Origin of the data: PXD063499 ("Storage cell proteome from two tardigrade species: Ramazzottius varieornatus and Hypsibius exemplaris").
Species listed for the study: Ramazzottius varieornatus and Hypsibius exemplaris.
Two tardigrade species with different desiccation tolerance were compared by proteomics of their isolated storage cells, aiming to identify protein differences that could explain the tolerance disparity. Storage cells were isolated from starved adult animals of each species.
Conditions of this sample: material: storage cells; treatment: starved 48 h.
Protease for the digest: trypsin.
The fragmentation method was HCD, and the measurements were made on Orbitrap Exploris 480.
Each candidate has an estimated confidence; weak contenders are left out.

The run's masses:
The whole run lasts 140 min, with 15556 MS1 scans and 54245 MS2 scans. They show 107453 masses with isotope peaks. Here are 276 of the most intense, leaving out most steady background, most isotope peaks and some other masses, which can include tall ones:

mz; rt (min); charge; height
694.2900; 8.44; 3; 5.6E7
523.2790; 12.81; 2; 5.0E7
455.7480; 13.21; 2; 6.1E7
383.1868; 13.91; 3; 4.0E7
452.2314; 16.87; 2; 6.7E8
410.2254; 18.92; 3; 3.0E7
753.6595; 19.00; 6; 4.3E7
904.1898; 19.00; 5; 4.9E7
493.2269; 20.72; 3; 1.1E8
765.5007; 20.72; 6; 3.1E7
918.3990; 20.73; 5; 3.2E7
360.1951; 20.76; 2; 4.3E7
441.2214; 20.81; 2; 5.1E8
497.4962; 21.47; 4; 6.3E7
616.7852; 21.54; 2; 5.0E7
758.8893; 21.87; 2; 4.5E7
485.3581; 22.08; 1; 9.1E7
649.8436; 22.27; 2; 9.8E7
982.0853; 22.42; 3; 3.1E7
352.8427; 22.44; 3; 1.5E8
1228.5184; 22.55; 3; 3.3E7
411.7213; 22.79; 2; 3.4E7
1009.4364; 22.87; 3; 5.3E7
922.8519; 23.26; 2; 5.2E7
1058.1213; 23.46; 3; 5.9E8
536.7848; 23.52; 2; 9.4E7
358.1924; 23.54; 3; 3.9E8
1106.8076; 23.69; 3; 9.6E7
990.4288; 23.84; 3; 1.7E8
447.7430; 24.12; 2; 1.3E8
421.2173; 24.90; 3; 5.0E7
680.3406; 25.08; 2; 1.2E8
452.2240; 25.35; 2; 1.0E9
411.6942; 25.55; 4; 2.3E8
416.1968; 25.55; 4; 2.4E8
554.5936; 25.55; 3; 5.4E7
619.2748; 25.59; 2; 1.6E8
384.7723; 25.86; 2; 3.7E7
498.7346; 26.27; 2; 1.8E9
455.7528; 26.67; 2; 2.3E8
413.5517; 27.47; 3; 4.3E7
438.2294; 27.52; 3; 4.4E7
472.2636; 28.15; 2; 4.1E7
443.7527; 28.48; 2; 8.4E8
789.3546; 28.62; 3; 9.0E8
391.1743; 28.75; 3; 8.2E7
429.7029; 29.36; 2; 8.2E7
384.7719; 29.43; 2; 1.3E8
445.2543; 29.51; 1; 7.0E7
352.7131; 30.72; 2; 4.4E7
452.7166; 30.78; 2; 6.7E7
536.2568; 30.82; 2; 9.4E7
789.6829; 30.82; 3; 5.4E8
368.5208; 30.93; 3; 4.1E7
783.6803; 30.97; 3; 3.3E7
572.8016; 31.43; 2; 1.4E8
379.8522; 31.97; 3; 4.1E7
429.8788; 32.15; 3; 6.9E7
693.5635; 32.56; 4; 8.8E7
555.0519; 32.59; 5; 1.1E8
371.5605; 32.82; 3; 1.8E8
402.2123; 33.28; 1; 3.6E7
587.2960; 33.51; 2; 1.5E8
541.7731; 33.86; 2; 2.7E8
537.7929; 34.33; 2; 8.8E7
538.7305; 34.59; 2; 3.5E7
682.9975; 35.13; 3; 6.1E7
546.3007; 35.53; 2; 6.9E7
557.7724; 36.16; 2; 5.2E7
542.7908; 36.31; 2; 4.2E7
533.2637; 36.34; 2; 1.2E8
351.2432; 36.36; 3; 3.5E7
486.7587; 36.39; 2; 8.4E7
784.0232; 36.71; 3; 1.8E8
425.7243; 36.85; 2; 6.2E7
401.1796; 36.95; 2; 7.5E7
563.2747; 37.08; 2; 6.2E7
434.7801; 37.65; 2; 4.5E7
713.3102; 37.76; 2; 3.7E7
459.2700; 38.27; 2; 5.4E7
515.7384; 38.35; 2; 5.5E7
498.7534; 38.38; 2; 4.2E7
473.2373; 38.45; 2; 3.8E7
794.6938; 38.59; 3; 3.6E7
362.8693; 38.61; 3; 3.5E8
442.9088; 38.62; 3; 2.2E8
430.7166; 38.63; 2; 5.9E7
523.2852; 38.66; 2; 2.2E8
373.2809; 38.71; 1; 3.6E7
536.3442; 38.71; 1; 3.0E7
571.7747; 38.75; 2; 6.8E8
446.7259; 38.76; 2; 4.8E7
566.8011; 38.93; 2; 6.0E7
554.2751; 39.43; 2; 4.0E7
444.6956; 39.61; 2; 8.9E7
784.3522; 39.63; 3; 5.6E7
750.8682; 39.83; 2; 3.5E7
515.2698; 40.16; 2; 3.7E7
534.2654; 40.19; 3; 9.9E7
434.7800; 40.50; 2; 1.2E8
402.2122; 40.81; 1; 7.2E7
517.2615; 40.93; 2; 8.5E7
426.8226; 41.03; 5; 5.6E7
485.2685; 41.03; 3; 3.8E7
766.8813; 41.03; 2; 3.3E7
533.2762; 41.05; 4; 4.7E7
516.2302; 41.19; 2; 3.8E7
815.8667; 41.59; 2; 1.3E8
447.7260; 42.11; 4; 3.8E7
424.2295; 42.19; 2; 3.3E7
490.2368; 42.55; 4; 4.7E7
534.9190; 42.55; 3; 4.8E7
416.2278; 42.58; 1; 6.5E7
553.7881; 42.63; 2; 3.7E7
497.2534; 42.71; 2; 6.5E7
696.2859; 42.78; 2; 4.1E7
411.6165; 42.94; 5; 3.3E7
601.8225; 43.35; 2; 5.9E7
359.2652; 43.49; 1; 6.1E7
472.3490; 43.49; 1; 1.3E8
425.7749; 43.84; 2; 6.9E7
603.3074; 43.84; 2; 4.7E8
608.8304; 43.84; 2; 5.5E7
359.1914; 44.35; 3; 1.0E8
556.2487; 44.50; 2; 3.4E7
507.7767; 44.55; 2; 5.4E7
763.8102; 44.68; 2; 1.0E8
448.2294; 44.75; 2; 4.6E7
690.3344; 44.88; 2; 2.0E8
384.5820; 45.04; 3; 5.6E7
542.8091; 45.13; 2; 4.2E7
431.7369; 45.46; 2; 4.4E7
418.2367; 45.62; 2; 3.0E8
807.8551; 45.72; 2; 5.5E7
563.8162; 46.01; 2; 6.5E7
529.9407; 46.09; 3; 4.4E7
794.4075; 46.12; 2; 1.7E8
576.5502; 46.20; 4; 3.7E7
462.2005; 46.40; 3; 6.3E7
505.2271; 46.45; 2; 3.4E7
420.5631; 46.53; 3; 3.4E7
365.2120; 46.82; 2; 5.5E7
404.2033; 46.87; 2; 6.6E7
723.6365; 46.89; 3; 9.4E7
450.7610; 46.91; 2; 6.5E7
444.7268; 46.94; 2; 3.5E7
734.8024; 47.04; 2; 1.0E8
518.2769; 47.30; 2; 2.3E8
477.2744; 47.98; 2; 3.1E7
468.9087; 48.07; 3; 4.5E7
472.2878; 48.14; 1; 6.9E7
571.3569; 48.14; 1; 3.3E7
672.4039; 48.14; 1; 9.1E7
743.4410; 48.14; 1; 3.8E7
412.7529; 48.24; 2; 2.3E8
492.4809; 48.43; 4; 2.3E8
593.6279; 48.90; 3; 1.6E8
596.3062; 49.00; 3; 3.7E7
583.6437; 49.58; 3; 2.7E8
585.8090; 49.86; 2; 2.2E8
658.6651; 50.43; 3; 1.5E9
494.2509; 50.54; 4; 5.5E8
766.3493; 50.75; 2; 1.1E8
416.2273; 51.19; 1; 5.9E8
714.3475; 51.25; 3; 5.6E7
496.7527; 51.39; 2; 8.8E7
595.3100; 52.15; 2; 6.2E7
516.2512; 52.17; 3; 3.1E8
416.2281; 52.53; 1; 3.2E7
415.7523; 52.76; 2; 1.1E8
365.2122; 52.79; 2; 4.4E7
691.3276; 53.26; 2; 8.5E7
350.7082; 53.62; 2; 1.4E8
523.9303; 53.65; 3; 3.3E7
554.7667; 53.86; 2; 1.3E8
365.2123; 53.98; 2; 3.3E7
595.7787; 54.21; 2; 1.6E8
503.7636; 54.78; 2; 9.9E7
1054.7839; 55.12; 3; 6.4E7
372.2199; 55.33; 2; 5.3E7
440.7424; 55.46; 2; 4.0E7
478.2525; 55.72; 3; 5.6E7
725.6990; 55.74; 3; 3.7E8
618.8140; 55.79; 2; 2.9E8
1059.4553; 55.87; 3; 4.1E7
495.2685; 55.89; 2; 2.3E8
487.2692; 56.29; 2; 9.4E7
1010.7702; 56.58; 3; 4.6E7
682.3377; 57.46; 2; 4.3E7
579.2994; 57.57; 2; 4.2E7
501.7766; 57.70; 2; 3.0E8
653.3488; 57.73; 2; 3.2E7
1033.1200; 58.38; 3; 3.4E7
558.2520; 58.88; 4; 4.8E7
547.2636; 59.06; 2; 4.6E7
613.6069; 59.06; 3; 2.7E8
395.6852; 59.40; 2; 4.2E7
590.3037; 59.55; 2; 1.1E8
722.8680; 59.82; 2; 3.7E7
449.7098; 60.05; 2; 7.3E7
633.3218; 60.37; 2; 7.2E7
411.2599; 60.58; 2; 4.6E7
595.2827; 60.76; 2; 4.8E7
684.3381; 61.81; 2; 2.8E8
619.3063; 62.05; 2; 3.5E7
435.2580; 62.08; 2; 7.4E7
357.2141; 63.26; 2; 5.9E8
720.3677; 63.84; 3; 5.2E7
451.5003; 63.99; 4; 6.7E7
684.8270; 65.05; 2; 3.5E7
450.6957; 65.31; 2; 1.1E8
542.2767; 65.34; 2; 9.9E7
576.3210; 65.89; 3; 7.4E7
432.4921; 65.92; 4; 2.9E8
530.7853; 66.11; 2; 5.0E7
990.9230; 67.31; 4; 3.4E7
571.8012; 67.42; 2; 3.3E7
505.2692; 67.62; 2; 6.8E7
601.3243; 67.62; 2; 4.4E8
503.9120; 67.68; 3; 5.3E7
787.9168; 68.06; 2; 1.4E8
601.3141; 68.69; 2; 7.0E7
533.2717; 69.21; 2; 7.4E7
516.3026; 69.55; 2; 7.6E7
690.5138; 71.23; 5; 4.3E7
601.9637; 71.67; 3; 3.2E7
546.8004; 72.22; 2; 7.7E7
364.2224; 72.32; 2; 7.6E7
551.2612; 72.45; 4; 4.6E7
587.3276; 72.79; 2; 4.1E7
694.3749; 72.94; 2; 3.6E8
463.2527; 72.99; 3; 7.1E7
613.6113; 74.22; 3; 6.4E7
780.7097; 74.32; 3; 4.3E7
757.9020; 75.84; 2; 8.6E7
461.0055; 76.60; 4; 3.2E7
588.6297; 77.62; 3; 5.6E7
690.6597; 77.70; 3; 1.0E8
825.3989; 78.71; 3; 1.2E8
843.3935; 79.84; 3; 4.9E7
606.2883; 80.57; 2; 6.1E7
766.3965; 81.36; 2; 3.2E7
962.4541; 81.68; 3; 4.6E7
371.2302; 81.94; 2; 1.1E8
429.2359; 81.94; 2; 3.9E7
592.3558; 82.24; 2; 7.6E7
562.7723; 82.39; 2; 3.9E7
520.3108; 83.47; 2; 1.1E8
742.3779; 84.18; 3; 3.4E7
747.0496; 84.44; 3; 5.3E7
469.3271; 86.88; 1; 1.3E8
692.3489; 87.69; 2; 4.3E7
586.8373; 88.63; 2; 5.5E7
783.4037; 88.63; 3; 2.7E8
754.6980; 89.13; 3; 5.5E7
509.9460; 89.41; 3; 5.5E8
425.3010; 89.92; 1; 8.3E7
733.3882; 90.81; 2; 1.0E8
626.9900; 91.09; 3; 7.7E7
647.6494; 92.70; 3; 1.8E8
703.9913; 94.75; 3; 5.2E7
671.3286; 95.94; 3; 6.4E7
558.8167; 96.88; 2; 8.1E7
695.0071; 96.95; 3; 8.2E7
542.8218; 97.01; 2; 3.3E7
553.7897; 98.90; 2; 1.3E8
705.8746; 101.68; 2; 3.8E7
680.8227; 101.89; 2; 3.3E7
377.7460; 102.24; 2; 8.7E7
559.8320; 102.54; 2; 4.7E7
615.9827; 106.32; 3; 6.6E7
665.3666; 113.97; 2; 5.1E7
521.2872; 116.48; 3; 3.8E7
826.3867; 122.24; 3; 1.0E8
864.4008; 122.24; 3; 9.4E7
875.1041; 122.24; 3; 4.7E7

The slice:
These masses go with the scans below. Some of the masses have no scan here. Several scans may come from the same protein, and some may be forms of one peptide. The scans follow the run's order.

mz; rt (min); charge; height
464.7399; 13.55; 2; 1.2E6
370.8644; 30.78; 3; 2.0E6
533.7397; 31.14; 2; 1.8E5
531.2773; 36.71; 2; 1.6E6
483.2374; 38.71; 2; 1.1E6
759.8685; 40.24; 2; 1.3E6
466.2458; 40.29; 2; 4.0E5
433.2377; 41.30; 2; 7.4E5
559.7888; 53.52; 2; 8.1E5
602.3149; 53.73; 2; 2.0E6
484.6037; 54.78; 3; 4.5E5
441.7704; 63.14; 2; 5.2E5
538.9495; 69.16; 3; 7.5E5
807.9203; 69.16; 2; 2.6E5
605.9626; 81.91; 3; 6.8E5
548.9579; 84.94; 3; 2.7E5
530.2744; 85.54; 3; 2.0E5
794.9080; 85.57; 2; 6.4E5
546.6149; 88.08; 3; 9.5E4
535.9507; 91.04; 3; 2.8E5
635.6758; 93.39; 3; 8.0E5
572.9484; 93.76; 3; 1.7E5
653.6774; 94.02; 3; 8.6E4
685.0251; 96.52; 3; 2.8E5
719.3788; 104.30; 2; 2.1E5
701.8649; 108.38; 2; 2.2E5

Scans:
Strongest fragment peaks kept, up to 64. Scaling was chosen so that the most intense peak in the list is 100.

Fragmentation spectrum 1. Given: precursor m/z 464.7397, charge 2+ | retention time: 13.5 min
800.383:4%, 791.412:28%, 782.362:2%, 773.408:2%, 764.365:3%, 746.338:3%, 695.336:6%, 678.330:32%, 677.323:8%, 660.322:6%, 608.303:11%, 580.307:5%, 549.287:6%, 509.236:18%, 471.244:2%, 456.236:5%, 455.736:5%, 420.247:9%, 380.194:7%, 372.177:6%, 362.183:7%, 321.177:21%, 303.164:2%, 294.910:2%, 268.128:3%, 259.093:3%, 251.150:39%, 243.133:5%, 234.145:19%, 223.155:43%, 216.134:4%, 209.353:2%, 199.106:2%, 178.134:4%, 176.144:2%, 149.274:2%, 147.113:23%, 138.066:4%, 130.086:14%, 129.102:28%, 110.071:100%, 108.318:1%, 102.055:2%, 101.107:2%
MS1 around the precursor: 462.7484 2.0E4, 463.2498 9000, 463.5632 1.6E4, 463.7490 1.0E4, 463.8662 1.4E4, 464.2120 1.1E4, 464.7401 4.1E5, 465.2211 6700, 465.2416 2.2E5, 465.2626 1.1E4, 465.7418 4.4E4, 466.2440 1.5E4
Plausible peptides: {"HLEEVSSK": "near certain, 99%"}
Ion assignments:
147.11 y1
234.15 y2
321.18 y3
420.25 y4
549.29 y5
678.33 y6
791.41 y7
251.15 b2
380.19 b3
509.24 b4
608.30 b5
695.34 b6
782.36 b7
129.10 y1-H2O
130.09 y1-NH3
216.13 y2-H2O
303.16 y3-H2O
660.32 y6-H2O
773.41 y7-H2O
362.18 b3-H2O
677.32 b6-H2O
223.16 a2
580.31 a5
455.74 parent-H2O^2
243.13 int. LE
259.09 int. EE
372.18 int. LEE
471.24 int. LEEV
101.11 K immonium
102.06 E immonium
110.07 H immonium
456.24 parent-H2O^2 13C

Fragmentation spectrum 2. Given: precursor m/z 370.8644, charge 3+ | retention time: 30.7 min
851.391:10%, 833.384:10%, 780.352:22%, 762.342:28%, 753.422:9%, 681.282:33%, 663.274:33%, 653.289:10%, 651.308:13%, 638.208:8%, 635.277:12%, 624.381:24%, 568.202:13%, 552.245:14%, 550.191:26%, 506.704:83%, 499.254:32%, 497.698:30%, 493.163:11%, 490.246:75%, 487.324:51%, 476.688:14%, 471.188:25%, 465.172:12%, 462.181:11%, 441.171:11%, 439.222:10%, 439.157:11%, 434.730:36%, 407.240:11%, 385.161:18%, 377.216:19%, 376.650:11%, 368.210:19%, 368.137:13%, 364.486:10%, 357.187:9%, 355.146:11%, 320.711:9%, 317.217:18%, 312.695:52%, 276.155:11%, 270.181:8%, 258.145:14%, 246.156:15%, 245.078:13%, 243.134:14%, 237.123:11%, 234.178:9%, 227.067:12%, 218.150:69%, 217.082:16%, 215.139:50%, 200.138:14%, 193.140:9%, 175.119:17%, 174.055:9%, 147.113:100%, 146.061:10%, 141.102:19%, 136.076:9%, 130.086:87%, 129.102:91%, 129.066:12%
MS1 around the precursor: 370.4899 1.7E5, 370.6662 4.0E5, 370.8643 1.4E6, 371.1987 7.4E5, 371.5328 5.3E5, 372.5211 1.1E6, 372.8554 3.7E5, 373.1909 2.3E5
Plausible peptides: {"LEDEHGLVAK": "near certain, 99%"}
Ion assignments:
147.11 y1
218.15 y2
317.22 y3
487.32 y5
624.38 y6
312.70 y6^2
753.42 y7
377.22 y7^2
434.73 y8^2
499.25 y9^2
243.13 b2
681.28 b6
129.10 y1-H2O
130.09 y1-NH3
200.14 y2-H2O
368.21 y7-H2O^2
490.25 y9-H2O^2
663.27 b6-H2O
215.14 a2
653.29 a6
217.08 int. ED-CO
227.07 int. ED-H2O
245.08 int. ED
270.18 int. GLV
407.24 int. HGLV
439.16 int. DEHG

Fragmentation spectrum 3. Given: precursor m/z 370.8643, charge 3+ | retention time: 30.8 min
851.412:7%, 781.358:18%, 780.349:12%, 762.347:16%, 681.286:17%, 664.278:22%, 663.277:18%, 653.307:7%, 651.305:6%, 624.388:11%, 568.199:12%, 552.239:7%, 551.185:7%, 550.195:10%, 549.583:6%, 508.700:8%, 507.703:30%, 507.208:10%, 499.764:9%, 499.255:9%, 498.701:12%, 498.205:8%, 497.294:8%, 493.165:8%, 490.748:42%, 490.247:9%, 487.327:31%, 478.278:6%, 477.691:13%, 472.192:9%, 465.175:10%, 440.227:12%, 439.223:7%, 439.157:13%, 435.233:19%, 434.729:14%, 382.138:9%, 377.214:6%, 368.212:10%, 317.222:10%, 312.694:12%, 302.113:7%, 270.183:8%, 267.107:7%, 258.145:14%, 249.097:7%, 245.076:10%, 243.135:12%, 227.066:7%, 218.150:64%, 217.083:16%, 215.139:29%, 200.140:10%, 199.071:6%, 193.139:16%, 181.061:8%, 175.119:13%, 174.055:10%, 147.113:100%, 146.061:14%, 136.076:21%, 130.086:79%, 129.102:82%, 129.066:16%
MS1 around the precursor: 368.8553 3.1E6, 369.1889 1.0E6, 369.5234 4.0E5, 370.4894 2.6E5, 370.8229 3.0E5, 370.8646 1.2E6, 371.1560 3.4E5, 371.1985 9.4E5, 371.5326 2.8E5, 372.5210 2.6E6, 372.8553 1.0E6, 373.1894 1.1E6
Same precursor as scan 2 and at about the same time. Shared peaks include scan 2's y2, y3, y5, y6, y6^2, y7^2, y8^2 and y9^2.
Plausible peptides: {"LEDEHGLVAK": "near certain, 99%"}
Ion assignments:
147.11 y1
218.15 y2
317.22 y3
487.33 y5
624.39 y6
312.69 y6^2
377.21 y7^2
434.73 y8^2
499.26 y9^2
243.14 b2
681.29 b6
129.10 y1-H2O
130.09 y1-NH3
200.14 y2-H2O
368.21 y7-H2O^2
851.41 y8-NH3
490.25 y9-H2O^2
490.75 y9-NH3^2
663.28 b6-H2O
215.14 a2
217.08 int. ED-CO
227.07 int. ED-H2O
245.08 int. ED
270.18 int. GLV
382.14 int. DEH
439.16 int. DEHG

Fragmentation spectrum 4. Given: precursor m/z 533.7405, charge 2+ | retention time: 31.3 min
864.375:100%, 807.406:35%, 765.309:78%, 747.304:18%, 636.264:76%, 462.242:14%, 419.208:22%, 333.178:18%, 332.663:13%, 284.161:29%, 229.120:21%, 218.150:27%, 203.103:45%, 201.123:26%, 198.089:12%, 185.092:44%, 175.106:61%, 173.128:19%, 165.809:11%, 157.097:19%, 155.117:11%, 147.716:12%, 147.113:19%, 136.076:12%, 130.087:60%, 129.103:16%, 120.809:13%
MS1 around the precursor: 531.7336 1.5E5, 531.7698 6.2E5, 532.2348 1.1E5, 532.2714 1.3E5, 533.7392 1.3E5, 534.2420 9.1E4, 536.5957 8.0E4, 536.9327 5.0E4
Plausible peptides: {"TTVEGMDDAK": "near certain, 99%"}
Ion assignments:
147.11 y1
218.15 y2
333.18 y3
636.26 y6
765.31 y7
864.38 y8
203.10 b2
129.10 y1-H2O
130.09 y1-NH3
201.12 y2-NH3
747.30 y7-H2O
185.09 b2-H2O
284.16 b3-H2O
175.11 a2
229.12 int. VE

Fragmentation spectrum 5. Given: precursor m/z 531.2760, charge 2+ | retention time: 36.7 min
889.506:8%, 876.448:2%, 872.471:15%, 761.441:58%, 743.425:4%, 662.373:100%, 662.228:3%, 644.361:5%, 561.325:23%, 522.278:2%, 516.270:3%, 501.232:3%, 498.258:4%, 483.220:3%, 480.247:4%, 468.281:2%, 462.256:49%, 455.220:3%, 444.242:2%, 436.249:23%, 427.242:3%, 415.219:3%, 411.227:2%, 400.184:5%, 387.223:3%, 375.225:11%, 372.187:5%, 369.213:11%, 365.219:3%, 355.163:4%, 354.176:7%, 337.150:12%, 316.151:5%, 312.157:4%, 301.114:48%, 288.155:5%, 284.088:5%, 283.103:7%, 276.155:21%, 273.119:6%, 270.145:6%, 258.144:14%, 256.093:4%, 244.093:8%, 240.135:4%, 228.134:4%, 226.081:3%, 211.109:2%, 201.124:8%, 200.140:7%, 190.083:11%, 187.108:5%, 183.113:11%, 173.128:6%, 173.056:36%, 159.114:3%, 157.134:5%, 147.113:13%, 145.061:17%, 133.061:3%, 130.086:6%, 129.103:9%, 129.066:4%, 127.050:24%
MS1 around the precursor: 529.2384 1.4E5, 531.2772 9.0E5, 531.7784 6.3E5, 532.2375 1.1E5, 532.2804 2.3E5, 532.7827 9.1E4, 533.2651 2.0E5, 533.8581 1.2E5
Plausible peptides: {"GDQVTVSVEK": "near certain, 99%"}
Ion assignments:
147.11 y1
276.16 y2
375.23 y3
462.26 y4
561.33 y5
662.37 y6
761.44 y7
889.51 y8
173.06 b2
301.11 b3
400.18 b4
501.23 b5
129.10 y1-H2O
130.09 y1-NH3
258.14 y2-H2O
444.24 y4-H2O
644.36 y6-H2O
743.43 y7-H2O
872.47 y8-NH3
436.25 y8-H2O^2
283.10 b3-H2O
284.09 b3-NH3
483.22 b5-H2O
145.06 a2
273.12 a3
372.19 a4
522.28 parent-H2O^2
159.11 int. VS-CO
173.13 int. VT-CO
183.11 int. VT-H2O
187.11 int. VS
200.14 int. QV-CO
201.12 int. VT
228.13 int. QV
244.09 int. DQ
270.15 int. TVS-H2O
288.16 int. TVS
316.15 int. SVE
387.22 int. VTVS
415.22 int. VSVE

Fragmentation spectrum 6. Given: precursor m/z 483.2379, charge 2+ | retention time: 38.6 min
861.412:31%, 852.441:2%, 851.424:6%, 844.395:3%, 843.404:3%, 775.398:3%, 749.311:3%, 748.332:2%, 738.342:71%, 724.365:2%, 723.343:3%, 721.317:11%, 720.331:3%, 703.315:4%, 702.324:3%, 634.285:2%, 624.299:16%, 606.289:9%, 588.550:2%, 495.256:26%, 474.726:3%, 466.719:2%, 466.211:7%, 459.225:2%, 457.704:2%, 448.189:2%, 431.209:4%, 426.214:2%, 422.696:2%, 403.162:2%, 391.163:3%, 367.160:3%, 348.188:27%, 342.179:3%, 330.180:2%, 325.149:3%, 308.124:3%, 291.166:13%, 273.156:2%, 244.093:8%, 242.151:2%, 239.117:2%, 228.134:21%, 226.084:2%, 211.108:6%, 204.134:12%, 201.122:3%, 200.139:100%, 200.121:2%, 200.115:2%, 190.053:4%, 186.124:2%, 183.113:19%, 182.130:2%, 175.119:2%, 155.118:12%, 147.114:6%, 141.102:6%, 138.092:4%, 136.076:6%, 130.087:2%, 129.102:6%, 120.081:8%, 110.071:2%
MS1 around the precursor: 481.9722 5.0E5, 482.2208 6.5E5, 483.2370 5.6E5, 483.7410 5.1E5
Plausible peptides: {"NLNEFGSGK": "near certain, 99%"}
Ion assignments:
147.11 y1
204.13 y2
291.17 y3
348.19 y4
495.26 y5
624.30 y6
738.34 y7
851.42 y8
426.21 y8^2
228.13 b2
342.18 b3
129.10 y1-H2O
130.09 y1-NH3
186.12 y2-H2O
273.16 y3-H2O
330.18 y4-H2O
606.29 y6-H2O
720.33 y7-H2O
721.32 y7-NH3
211.11 b2-NH3
325.15 b3-NH3
200.14 a2
474.73 parent-NH3^2
226.08 int. NE-H2O
244.09 int. NE
391.16 int. NEF
120.08 F immonium

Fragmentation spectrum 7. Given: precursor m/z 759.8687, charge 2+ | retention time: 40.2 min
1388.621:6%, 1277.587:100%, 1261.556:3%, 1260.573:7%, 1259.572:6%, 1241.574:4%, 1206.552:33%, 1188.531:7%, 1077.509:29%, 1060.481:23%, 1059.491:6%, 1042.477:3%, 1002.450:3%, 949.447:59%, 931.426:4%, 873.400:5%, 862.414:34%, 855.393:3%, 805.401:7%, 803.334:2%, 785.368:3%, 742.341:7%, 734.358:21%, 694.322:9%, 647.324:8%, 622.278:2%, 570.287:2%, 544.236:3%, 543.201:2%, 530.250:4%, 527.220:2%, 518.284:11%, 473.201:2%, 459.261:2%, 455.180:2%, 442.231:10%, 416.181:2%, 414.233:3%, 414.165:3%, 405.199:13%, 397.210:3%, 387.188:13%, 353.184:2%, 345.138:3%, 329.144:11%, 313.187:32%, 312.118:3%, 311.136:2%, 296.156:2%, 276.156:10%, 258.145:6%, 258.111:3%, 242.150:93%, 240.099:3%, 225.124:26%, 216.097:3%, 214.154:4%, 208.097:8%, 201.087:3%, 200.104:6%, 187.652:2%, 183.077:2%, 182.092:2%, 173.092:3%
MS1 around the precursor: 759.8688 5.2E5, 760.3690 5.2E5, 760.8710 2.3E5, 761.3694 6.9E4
Plausible peptides: {"LQAEQSGASEIEEK": "near certain, 99%"}
Ion assignments:
276.16 y2
405.20 y3
518.28 y4
647.32 y5
734.36 y6
805.40 y7
862.41 y8
949.45 y9
1077.51 y10
1206.55 y11
1277.59 y12
242.15 b2
313.19 b3
442.23 b4
570.29 b5
258.15 y2-H2O
387.19 y3-H2O
931.43 y9-H2O
1059.49 y10-H2O
1060.48 y10-NH3
530.25 y10-H2O^2
1188.53 y11-H2O
1259.57 y12-H2O
1260.57 y12-NH3
1388.62 y13-NH3
694.32 y13-H2O^2
225.12 b2-NH3
296.16 b3-NH3
855.39 b9-NH3
214.15 a2
414.23 a4
173.09 int. AE-CO
183.08 int. AE-H2O
200.10 int. QA
201.09 int. AE
216.10 int. QS
240.10 int. EQ-H2O
258.11 int. EQ
311.14 int. QAE-H2O
329.14 int. QAE
345.14 int. EQS
416.18 int. AEQS

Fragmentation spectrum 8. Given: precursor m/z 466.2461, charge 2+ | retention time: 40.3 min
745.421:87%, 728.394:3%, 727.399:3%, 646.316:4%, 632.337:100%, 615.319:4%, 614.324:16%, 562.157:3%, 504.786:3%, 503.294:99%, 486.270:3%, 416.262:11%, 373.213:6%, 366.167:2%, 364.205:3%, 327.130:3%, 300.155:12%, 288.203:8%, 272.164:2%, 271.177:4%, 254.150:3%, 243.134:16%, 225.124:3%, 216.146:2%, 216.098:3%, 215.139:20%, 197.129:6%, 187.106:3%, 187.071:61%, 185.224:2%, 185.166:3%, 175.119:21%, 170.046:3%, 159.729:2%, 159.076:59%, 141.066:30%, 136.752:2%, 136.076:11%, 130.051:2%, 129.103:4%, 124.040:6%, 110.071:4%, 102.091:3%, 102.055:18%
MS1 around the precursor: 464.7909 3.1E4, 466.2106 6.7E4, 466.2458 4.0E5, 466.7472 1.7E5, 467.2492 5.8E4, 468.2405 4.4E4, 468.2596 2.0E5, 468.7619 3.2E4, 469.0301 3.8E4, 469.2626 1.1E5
Plausible peptides: {"GELESQLR": "near certain, 99%"}
Ion assignments:
175.12 y1
288.20 y2
416.26 y3
503.29 y4
632.34 y5
745.42 y6
373.21 y6^2
187.07 b2
300.16 b3
271.18 y2-NH3
486.27 y4-NH3
614.32 y5-H2O
728.39 y6-NH3
364.21 y6-H2O^2
159.08 a2
272.16 a3
215.14 int. EL-CO
216.10 int. SQ
225.12 int. EL-H2O
243.13 int. EL
102.06 E immonium

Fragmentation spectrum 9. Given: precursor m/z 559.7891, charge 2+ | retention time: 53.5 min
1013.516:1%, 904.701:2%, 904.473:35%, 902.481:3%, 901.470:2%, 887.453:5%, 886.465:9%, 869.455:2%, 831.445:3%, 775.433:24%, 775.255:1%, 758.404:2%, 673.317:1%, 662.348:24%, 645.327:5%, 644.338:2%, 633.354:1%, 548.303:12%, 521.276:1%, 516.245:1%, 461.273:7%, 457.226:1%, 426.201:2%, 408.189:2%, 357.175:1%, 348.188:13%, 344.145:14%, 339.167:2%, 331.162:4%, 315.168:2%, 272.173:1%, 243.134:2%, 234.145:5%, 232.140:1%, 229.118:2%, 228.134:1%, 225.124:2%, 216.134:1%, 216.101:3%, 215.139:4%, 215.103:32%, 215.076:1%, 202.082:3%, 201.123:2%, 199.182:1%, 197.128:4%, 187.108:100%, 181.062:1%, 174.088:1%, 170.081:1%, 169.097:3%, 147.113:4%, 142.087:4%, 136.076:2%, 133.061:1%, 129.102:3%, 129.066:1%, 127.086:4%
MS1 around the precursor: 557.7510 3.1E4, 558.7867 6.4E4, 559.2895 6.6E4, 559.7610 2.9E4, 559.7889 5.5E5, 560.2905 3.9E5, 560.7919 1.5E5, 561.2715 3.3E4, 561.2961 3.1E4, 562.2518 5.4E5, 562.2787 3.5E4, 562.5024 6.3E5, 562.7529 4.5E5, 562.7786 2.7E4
Plausible peptides: {"DVELNSLNSK": "near certain, 99%"}
Ion assignments:
147.11 y1
234.15 y2
348.19 y3
461.27 y4
548.30 y5
662.35 y6
775.43 y7
904.47 y8
215.10 b2
344.15 b3
457.23 b4
129.10 y1-H2O
216.13 y2-H2O
331.16 y3-NH3
644.34 y6-H2O
645.33 y6-NH3
758.40 y7-NH3
886.47 y8-H2O
887.45 y8-NH3
187.11 a2
174.09 int. NS-CO
201.12 int. SL
202.08 int. NS
215.14 int. EL-CO
225.12 int. EL-H2O
228.13 int. LN
229.12 int. VE
243.13 int. EL
315.17 int. LNS
339.17 int. ELN-H2O
357.18 int. ELN

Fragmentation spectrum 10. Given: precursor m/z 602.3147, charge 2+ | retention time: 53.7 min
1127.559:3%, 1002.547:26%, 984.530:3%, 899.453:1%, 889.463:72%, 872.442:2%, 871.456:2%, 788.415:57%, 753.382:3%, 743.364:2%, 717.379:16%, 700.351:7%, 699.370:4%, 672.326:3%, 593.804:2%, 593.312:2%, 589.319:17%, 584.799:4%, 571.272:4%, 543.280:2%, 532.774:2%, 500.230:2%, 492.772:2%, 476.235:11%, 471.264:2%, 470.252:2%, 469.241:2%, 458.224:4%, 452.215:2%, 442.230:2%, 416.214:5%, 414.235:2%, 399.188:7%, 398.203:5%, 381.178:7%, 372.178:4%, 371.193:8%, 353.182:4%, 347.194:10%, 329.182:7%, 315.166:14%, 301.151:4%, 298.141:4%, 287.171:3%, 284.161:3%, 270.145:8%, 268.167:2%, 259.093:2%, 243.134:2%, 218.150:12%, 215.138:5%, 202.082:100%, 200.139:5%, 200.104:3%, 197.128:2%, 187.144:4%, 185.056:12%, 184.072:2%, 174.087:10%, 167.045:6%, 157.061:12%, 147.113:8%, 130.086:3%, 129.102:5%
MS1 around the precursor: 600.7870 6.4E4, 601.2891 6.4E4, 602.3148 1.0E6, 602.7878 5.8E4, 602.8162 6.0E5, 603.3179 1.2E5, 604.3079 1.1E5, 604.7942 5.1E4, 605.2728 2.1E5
Plausible peptides: {"SNLTAQLEEAK": "near certain, 99%"}
Ion assignments:
147.11 y1
218.15 y2
347.19 y3
476.24 y4
589.32 y5
717.38 y6
788.42 y7
889.46 y8
1002.55 y9
202.08 b2
315.17 b3
416.21 b4
129.10 y1-H2O
130.09 y1-NH3
200.14 y2-H2O
329.18 y3-H2O
458.22 y4-H2O
699.37 y6-H2O
700.35 y6-NH3
871.46 y8-H2O
872.44 y8-NH3
984.53 y9-H2O
492.77 y9-H2O^2
184.07 b2-H2O
185.06 b2-NH3
298.14 b3-NH3
398.20 b4-H2O
399.19 b4-NH3
469.24 b5-H2O
174.09 a2
287.17 a3
593.31 parent-H2O^2
593.80 parent-NH3^2
187.14 int. LT-CO
197.13 int. LT-H2O
200.10 int. AQ
215.14 int. LT
243.13 int. LE
259.09 int. EE
301.15 int. TAQ
353.18 int. QLE-H2O
371.19 int. QLE
372.18 int. LEE
414.24 int. LTAQ
442.23 int. AQLE

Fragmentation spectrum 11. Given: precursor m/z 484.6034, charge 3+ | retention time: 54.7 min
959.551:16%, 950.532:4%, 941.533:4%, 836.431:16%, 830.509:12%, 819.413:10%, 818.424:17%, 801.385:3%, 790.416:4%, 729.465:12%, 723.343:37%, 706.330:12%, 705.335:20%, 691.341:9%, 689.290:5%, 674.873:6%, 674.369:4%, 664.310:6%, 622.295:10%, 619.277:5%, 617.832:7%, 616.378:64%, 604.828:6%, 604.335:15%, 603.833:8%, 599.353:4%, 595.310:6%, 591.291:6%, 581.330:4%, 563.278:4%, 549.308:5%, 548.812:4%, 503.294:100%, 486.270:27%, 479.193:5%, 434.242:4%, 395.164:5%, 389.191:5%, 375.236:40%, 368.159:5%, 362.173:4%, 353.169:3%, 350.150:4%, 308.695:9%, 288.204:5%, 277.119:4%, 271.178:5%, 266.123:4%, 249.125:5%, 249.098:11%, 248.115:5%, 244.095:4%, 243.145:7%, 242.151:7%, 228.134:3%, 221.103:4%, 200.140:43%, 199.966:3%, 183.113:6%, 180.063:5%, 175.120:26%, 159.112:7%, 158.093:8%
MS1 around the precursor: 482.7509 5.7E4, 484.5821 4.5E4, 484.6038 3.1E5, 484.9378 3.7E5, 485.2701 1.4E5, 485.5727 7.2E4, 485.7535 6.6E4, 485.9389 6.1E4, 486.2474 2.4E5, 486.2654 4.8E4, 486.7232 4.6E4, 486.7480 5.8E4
Plausible peptides: {"NIQHETIIQSLR": "near certain, 99%"}
Ion assignments:
175.12 y1
288.20 y2
375.24 y3
503.29 y4
616.38 y5
308.70 y5^2
729.47 y6
830.51 y7
959.55 y8
548.81 y9^2
228.13 b2
622.30 b5
723.34 b6
362.17 b6^2
836.43 b7
158.09 y1-NH3
271.18 y2-NH3
486.27 y4-NH3
243.15 y4-H2O^2
599.35 y5-NH3
941.53 y8-H2O
603.83 y10-H2O^2
604.34 y10-NH3^2
705.34 b6-H2O
353.17 b6-H2O^2
818.42 b7-H2O
200.14 a2
242.15 int. IQ
266.12 int. QH
368.16 int. HET

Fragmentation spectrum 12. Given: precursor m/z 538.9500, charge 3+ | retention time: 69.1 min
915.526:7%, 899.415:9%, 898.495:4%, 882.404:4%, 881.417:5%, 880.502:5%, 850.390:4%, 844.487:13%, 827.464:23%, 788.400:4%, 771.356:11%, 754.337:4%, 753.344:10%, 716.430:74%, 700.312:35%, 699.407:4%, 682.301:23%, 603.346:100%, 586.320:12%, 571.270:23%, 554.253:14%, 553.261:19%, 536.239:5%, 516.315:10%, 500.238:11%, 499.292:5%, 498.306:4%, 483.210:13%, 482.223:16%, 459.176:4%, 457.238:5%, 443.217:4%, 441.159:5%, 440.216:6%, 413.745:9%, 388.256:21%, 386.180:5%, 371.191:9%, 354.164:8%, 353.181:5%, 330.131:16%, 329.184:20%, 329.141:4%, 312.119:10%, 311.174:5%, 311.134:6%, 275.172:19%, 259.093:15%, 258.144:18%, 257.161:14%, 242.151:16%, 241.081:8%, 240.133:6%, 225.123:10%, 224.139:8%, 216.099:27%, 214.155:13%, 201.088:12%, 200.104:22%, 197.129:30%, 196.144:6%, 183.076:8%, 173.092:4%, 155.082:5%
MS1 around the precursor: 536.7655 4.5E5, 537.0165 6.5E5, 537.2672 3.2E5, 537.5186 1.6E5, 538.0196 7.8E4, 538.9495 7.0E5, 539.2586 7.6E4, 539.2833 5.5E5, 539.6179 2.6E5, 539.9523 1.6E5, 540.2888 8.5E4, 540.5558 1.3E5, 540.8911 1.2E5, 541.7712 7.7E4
Plausible peptides: {"QLEEAEAQISQLQK": "near certain, 99%"}
Ion assignments:
275.17 y2
388.26 y3
516.32 y4
603.35 y5
716.43 y6
844.49 y7
915.53 y8
242.15 b2
371.19 b3
500.24 b4
571.27 b5
700.31 b6
771.36 b7
899.42 b8
257.16 y2-H2O
258.14 y2-NH3
498.31 y4-H2O
499.29 y4-NH3
586.32 y5-NH3
699.41 y6-NH3
827.46 y7-NH3
413.75 y7-H2O^2
898.50 y8-NH3
224.14 b2-H2O
225.12 b2-NH3
353.18 b3-H2O
354.16 b3-NH3
482.22 b4-H2O
483.21 b4-NH3
553.26 b5-H2O
554.25 b5-NH3
682.30 b6-H2O
753.34 b7-H2O
754.34 b7-NH3
214.16 a2
173.09 int. EA-CO
183.08 int. EA-H2O
200.10 int. AQ
201.09 int. EA
216.10 int. SQ
241.08 int. EE-H2O
259.09 int. EE
311.17 int. QIS-H2O
312.12 int. EEA-H2O
329.18 int. QIS
330.13 int. EEA
443.22 int. LEEA
457.24 int. QISQ
459.18 int. EEAE

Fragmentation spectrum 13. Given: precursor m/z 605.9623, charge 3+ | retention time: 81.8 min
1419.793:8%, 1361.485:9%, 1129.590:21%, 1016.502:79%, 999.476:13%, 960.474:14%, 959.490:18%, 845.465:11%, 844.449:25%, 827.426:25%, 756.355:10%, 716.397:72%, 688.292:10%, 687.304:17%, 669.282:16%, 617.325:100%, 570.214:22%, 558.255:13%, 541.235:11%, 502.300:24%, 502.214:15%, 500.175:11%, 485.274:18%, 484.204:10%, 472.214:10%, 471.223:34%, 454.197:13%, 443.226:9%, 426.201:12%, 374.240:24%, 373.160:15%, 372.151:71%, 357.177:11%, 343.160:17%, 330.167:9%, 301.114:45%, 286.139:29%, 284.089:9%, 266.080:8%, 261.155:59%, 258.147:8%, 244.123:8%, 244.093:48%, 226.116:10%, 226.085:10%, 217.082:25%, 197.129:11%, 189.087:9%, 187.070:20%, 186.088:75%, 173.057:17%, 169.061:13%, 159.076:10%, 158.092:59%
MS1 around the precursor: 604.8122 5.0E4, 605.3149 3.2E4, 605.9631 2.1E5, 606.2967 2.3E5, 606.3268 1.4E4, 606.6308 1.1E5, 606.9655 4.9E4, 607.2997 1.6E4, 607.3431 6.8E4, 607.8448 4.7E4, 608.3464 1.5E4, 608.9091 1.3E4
Plausible peptides: {"NADAVSELGDQVDQLNK": "near certain, 99%"}
Ion assignments:
261.16 y2
374.24 y3
502.30 y4
617.33 y5
716.40 y6
844.45 y7
959.49 y8
1016.50 y9
1129.59 y10
186.09 b2
301.11 b3
372.15 b4
471.22 b5
558.26 b6
687.30 b7
485.27 y4-NH3
827.43 y7-NH3
999.48 y9-NH3
169.06 b2-NH3
284.09 b3-NH3
454.20 b5-NH3
541.24 b6-NH3
669.28 b7-H2O
158.09 a2
443.23 a5
159.08 int. AD-CO
173.06 int. GD
187.07 int. AD
189.09 int. SE-CO
217.08 int. SE
244.09 int. DQ
258.15 int. AVS
286.14 int. DAV
330.17 int. SEL
343.16 int. DQV
357.18 int. DQL

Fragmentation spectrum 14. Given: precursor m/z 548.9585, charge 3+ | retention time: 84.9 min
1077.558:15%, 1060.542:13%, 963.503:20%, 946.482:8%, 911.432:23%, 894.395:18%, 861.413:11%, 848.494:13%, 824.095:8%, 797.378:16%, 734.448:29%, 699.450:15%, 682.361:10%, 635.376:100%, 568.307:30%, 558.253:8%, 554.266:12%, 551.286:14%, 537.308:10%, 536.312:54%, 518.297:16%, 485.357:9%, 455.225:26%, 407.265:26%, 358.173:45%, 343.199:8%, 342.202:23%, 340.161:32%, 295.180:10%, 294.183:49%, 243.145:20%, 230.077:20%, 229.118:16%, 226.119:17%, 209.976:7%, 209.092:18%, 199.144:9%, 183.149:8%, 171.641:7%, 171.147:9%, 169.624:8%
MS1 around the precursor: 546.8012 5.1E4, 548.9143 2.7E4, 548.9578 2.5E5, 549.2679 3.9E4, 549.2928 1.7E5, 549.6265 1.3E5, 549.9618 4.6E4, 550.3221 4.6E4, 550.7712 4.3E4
Plausible peptides: {"NKDPLNDNVVELFK": "near certain, 99%"}
Ion assignments:
294.18 y2
407.27 y3
536.31 y4
635.38 y5
734.45 y6
848.49 y7
963.50 y8
1077.56 y9
243.15 b2
358.17 b3
455.23 b4
568.31 b5
682.36 b6
797.38 b7
911.43 b8
518.30 y4-H2O
946.48 y8-NH3
1060.54 y9-NH3
226.12 b2-NH3
340.16 b3-H2O
551.29 b5-NH3
894.40 b8-NH3
199.14 int. VV
229.12 int. VE
230.08 int. ND
342.20 int. VEL

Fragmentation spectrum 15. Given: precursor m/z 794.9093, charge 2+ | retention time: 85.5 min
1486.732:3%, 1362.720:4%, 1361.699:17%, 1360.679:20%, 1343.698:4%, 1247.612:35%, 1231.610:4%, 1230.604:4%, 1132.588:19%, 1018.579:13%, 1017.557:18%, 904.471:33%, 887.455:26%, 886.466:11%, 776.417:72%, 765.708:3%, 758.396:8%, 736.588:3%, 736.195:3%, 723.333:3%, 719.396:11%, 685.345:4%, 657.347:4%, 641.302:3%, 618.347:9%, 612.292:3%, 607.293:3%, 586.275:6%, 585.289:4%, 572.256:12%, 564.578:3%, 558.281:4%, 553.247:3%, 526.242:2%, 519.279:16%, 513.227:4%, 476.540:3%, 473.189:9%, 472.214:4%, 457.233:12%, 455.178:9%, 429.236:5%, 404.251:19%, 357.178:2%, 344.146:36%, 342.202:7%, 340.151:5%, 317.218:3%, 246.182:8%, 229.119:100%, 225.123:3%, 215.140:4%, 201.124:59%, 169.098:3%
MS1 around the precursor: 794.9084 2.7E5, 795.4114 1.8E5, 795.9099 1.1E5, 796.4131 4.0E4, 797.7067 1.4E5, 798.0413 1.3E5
Plausible peptides: {"VELDDLQGTVDSAVK": "near certain, 99%"}
Ion assignments:
246.18 y2
317.22 y3
404.25 y4
519.28 y5
618.35 y6
719.40 y7
776.42 y8
904.47 y9
1017.56 y10
1132.59 y11
1247.61 y12
229.12 b2
342.20 b3
457.23 b4
572.26 b5
685.35 b6
758.40 y8-H2O
886.47 y9-H2O
887.46 y9-NH3
558.28 y11-NH3^2
201.12 a2
429.24 a4
657.35 a6
344.15 int. LDD
357.18 int. DLQ
473.19 int. ELDD

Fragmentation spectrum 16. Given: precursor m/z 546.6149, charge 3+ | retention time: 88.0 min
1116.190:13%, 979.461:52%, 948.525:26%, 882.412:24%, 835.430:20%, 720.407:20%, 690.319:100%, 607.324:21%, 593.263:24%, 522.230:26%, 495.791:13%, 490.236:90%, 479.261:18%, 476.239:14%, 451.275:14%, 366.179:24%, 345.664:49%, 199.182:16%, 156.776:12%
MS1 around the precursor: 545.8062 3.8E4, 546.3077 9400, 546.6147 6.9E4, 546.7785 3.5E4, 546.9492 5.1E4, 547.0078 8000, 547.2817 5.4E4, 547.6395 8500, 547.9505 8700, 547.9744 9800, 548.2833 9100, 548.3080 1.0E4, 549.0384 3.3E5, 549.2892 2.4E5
Plausible peptides: {"ILDHIQLDPAEW[Dioxidation]R": "toss-up, 40%"}
Ion assignments:
522.23 y3
593.26 y4
690.32 y5
345.66 y5^2
479.26 b4
720.41 b6
948.53 b8
199.18 a2
366.18 int. LDH

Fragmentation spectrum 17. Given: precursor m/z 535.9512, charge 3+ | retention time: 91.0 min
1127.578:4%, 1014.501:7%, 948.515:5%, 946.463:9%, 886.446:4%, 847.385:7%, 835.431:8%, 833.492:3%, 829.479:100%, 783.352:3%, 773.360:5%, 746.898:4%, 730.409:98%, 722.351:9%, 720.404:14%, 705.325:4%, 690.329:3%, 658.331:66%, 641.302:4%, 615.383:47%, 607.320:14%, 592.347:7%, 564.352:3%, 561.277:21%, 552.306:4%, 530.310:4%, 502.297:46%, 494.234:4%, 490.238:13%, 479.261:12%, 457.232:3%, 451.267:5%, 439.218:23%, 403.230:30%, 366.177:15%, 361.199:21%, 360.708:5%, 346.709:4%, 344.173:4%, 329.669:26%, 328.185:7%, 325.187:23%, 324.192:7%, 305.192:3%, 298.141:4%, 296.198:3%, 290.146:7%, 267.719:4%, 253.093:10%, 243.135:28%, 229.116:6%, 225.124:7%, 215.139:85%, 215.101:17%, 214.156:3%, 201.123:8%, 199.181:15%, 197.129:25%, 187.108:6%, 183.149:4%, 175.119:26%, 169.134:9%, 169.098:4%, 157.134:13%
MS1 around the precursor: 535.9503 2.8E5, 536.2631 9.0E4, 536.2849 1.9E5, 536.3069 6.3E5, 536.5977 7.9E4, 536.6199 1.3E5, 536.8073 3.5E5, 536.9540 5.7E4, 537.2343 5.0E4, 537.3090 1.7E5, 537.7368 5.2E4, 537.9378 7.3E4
Plausible peptides: {"ILDHIQLDPAEWR": "near certain, 99%"}
Ion assignments:
175.12 y1
361.20 y2
490.24 y3
561.28 y4
658.33 y5
329.67 y5^2
773.36 y6
886.45 y7
1014.50 y8
1127.58 y9
479.26 b4
592.35 b5
720.40 b6
360.71 b6^2
833.49 b7
948.52 b8
344.17 y2-NH3
641.30 y5-NH3
324.19 b3-H2O
199.18 a2
451.27 a4
564.35 a5
298.14 int. PAE
366.18 int. LDH
494.23 int. DHIQ

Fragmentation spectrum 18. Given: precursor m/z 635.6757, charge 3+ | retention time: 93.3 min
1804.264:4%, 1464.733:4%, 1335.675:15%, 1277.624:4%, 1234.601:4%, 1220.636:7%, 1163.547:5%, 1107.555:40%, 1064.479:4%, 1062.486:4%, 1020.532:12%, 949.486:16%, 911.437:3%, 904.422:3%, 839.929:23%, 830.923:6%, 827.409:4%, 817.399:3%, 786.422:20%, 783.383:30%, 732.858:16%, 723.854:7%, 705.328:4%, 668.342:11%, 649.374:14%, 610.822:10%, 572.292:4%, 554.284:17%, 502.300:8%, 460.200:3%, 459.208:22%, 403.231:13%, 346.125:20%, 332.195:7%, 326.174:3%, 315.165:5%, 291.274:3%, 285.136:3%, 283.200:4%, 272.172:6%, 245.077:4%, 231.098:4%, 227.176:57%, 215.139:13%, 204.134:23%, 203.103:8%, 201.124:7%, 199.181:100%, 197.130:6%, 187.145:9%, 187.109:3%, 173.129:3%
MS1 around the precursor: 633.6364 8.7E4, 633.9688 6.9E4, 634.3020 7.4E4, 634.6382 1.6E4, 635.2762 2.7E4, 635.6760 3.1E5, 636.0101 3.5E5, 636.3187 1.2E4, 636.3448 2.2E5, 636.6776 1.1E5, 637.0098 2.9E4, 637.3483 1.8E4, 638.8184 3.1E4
Plausible peptides: {"LLLTEDISAYHFVAQGK": "near certain, 99%"}
Ion assignments:
204.13 y2
332.20 y3
403.23 y4
502.30 y5
649.37 y6
786.42 y7
949.49 y8
1020.53 y9
1107.56 y10
554.28 y10^2
1220.64 y11
610.82 y11^2
1335.68 y12
668.34 y12^2
1464.73 y13
732.86 y13^2
783.38 y14^2
839.93 y15^2
227.18 b2
187.11 y2-NH3
315.17 y3-NH3
723.85 y13-H2O^2
830.92 y15-H2O^2
199.18 a2
173.13 int. IS-CO
187.15 int. LT-CO
197.13 int. LT-H2O
201.12 int. IS
203.10 int. TE-CO
215.14 int. LT
231.10 int. TE
245.08 int. ED
285.14 int. HF
346.13 int. TED
459.21 int. LTED

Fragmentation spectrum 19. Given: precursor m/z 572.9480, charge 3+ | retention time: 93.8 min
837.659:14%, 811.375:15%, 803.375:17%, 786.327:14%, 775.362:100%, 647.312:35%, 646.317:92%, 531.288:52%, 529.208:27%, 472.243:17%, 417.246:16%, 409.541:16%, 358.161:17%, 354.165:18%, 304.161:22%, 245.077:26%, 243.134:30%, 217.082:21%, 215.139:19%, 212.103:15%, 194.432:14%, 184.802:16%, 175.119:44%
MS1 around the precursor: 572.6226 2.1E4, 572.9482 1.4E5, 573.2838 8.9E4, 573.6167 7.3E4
Plausible peptides: {"LEQTLDELEDNLER": "near certain, 99%"}
Ion assignments:
175.12 y1
304.16 y2
417.25 y3
531.29 y4
646.32 y5
775.36 y6
243.13 b2
472.24 b4
354.17 b3-NH3
215.14 a2
217.08 int. DE-CO
245.08 int. DE
358.16 int. LDE

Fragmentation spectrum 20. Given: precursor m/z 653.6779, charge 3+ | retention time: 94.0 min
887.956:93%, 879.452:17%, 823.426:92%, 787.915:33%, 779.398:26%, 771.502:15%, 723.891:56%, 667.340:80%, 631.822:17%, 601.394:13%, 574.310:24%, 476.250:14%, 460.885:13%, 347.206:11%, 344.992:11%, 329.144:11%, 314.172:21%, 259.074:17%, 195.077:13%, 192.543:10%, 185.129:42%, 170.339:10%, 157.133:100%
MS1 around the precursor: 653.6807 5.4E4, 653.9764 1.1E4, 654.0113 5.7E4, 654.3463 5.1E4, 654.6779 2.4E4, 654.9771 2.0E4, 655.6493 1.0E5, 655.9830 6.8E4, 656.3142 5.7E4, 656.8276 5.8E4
Plausible peptides: {"ALEAQIADLSSRLDEATR": "near certain, 99%"}
Ion assignments:
347.21 y3
476.25 y4
574.31 y10^2
631.82 y11^2
667.34 y12^2
723.89 y13^2
787.92 y14^2
823.43 y15^2
887.96 y16^2
185.13 b2
314.17 b3
779.40 y14-NH3^2
879.45 y16-NH3^2
157.13 a2

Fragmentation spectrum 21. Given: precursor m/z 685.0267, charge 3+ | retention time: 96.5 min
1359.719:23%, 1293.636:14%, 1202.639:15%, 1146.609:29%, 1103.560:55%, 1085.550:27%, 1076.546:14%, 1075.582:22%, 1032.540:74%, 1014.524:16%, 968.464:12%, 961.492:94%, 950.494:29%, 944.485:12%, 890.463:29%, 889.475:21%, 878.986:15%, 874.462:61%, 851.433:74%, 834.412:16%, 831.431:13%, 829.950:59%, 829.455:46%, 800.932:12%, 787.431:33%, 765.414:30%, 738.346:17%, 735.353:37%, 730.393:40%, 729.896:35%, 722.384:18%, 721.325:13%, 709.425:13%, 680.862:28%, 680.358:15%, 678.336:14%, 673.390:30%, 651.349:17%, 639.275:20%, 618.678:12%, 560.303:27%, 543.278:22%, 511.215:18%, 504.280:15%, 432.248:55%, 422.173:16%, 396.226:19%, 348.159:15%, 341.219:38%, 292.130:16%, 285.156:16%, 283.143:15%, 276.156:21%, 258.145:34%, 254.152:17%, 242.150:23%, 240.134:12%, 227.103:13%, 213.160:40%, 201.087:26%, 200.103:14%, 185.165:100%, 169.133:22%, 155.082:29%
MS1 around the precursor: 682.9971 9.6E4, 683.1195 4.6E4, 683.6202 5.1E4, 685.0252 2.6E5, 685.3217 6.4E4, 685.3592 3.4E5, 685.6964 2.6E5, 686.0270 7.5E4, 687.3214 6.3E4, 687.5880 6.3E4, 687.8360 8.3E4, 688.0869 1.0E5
Plausible peptides: {"VIQYFAEVAASSNLQGVEK": "near certain, 99%"}
Ion assignments:
276.16 y2
432.25 y4
560.30 y5
673.39 y6
787.43 y7
874.46 y8
961.49 y9
1032.54 y10
1103.56 y11
1202.64 y12
213.16 b2
341.22 b3
504.28 b4
651.35 b5
722.38 b6
851.43 b7
950.49 b8
258.15 y2-H2O
543.28 y5-NH3
944.49 y9-NH3
1014.52 y10-H2O
1085.55 y11-H2O
834.41 b7-NH3
185.17 a2
201.09 int. AE
242.15 int. IQ
285.16 int. QGV
292.13 int. QY
511.22 int. YFAE

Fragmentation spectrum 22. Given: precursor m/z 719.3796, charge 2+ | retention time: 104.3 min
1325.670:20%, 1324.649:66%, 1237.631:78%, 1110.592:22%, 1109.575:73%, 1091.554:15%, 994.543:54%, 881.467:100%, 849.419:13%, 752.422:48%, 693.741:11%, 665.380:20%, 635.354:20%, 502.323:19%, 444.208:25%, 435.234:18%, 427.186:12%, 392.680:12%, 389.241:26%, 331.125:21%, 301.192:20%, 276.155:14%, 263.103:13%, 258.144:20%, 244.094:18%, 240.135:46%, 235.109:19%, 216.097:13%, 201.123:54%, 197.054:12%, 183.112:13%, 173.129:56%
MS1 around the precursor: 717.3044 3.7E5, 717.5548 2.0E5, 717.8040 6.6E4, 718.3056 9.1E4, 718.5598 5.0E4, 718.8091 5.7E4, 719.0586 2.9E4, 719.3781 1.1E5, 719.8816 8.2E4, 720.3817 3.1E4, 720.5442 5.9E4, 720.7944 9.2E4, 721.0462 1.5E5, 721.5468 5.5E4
Plausible peptides: {"LSGADIESYLLEK": "near certain, 99%"}
Ion assignments:
276.16 y2
389.24 y3
502.32 y4
665.38 y5
752.42 y6
881.47 y7
994.54 y8
1109.58 y9
1237.63 y11
1324.65 y12
201.12 b2
258.14 b3
444.21 b5
1091.55 y9-H2O
183.11 b2-H2O
240.14 b3-H2O
173.13 a2
216.10 int. SGA
244.09 int. GAD
331.13 int. SGAD

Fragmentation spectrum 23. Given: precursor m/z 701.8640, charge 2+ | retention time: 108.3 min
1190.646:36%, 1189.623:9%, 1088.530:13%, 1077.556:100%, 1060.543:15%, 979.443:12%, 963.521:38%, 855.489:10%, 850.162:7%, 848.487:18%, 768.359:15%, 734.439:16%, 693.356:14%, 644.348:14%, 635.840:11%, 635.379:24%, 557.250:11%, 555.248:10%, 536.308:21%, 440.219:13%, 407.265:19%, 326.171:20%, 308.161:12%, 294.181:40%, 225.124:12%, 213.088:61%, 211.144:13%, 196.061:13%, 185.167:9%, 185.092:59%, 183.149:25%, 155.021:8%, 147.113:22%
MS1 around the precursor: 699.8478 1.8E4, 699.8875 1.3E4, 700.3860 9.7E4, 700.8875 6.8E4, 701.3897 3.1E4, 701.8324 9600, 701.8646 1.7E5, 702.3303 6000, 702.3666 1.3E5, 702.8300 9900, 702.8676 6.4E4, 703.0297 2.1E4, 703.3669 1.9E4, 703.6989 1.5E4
Relative to scan 14, this peptide measures about 242.14 Da lighter. The peaks in common include scan 14's y2, y3, y4, y5, y6, y7, y8 and y9. Shifted by that mass: that scan's b4 to 213.09 (b2 here), b5 to 326.17 (b3 here), b6 to 440.22 (b4 here), b7 to 555.25 (b5 here).
Plausible peptides: {"DPLNDNVVELFK": "near certain, 99%"}
Ion assignments:
147.11 y1
294.18 y2
407.27 y3
536.31 y4
635.38 y5
734.44 y6
848.49 y7
963.52 y8
1077.56 y9
1190.65 y10
644.35 y11^2
213.09 b2
326.17 b3
440.22 b4
555.25 b5
768.36 b7
1060.54 y9-NH3
635.84 y11-NH3^2
308.16 b3-H2O
979.44 b9-NH3
185.09 a2
693.36 parent-NH3^2
183.15 int. PL-CO
211.14 int. PL

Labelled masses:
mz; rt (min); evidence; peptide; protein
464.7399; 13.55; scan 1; HLEEVSSK; Myosin heavy chain (A0A1D1W301)
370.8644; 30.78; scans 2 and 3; LEDEHGLVAK; Myosin heavy chain (A0A1D1W301)
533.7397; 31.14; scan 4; TTVEGMDDAK; Myosin heavy chain (A0A1D1W301)
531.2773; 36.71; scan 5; GDQVTVSVEK; Myosin heavy chain (A0A1D1W301)
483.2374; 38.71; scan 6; NLNEFGSGK; Myosin heavy chain (A0A1D1W301)
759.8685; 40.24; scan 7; LQAEQSGASEIEEK; Myosin heavy chain (A0A1D1W301)
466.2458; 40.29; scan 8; GELESQLR; Myosin heavy chain (A0A1D1W301)
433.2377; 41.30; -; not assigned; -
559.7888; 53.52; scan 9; DVELNSLNSK; Myosin heavy chain (A0A1D1W301)
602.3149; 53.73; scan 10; SNLTAQLEEAK; Myosin heavy chain (A0A1D1W301)
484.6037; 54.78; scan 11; NIQHETIIQSLR; Myosin heavy chain (A0A1D1W301)
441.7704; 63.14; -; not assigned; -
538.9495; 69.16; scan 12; QLEEAEAQISQLQK; Myosin heavy chain (A0A1D1W301)
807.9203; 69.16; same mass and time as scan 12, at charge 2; QLEEAEAQISQLQK; Myosin heavy chain (A0A1D1W301)
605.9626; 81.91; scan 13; NADAVSELGDQVDQLNK; Myosin heavy chain (A0A1D1W301)
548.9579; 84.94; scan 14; NKDPLNDNVVELFK; Myosin heavy chain (A0A1D1W301)
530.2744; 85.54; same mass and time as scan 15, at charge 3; VELDDLQGTVDSAVK; Myosin heavy chain (A0A1D1W301)
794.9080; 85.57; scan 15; VELDDLQGTVDSAVK; Myosin heavy chain (A0A1D1W301)
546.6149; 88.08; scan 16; ILDHIQLDPAEW[Dioxidation]R (only a guess); Myosin heavy chain (A0A1D1W301), if the peptide is right
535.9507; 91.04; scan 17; ILDHIQLDPAEWR; Myosin heavy chain (A0A1D1W301)
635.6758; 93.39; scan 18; LLLTEDISAYHFVAQGK; Myosin heavy chain (A0A1D1W301)
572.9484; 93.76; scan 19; LEQTLDELEDNLER; Myosin heavy chain (A0A1D1W301)
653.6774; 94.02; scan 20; ALEAQIADLSSRLDEATR; Myosin heavy chain (A0A1D1W301)
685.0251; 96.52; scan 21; VIQYFAEVAASSNLQGVEK; Myosin heavy chain (A0A1D1W301)
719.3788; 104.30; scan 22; LSGADIESYLLEK; Myosin heavy chain (A0A1D1W301)
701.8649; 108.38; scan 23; DPLNDNVVELFK; Myosin heavy chain (A0A1D1W301)

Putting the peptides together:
- Scans 1, 2, 3, 4, 5, 6, 7, 8, 9, 10, 11, 12, 13, 14, 15, 17, 18, 19, 20, 21, 22 and 23: 21 peptides of Myosin heavy chain (RvY_17692, A0A1D1W301). These scans cover residues 59-68, 194-212, 263-275, 306-332, 603-616, 752-764, 898-911, 920-927, 1005-1012, 1034-1047, 1091-1110, 1189-1200, 1203-1219, 1233-1247, 1258-1284, 1297-1310 and 1313-1323 of its 1975 residues. Scan 16 may belong here too.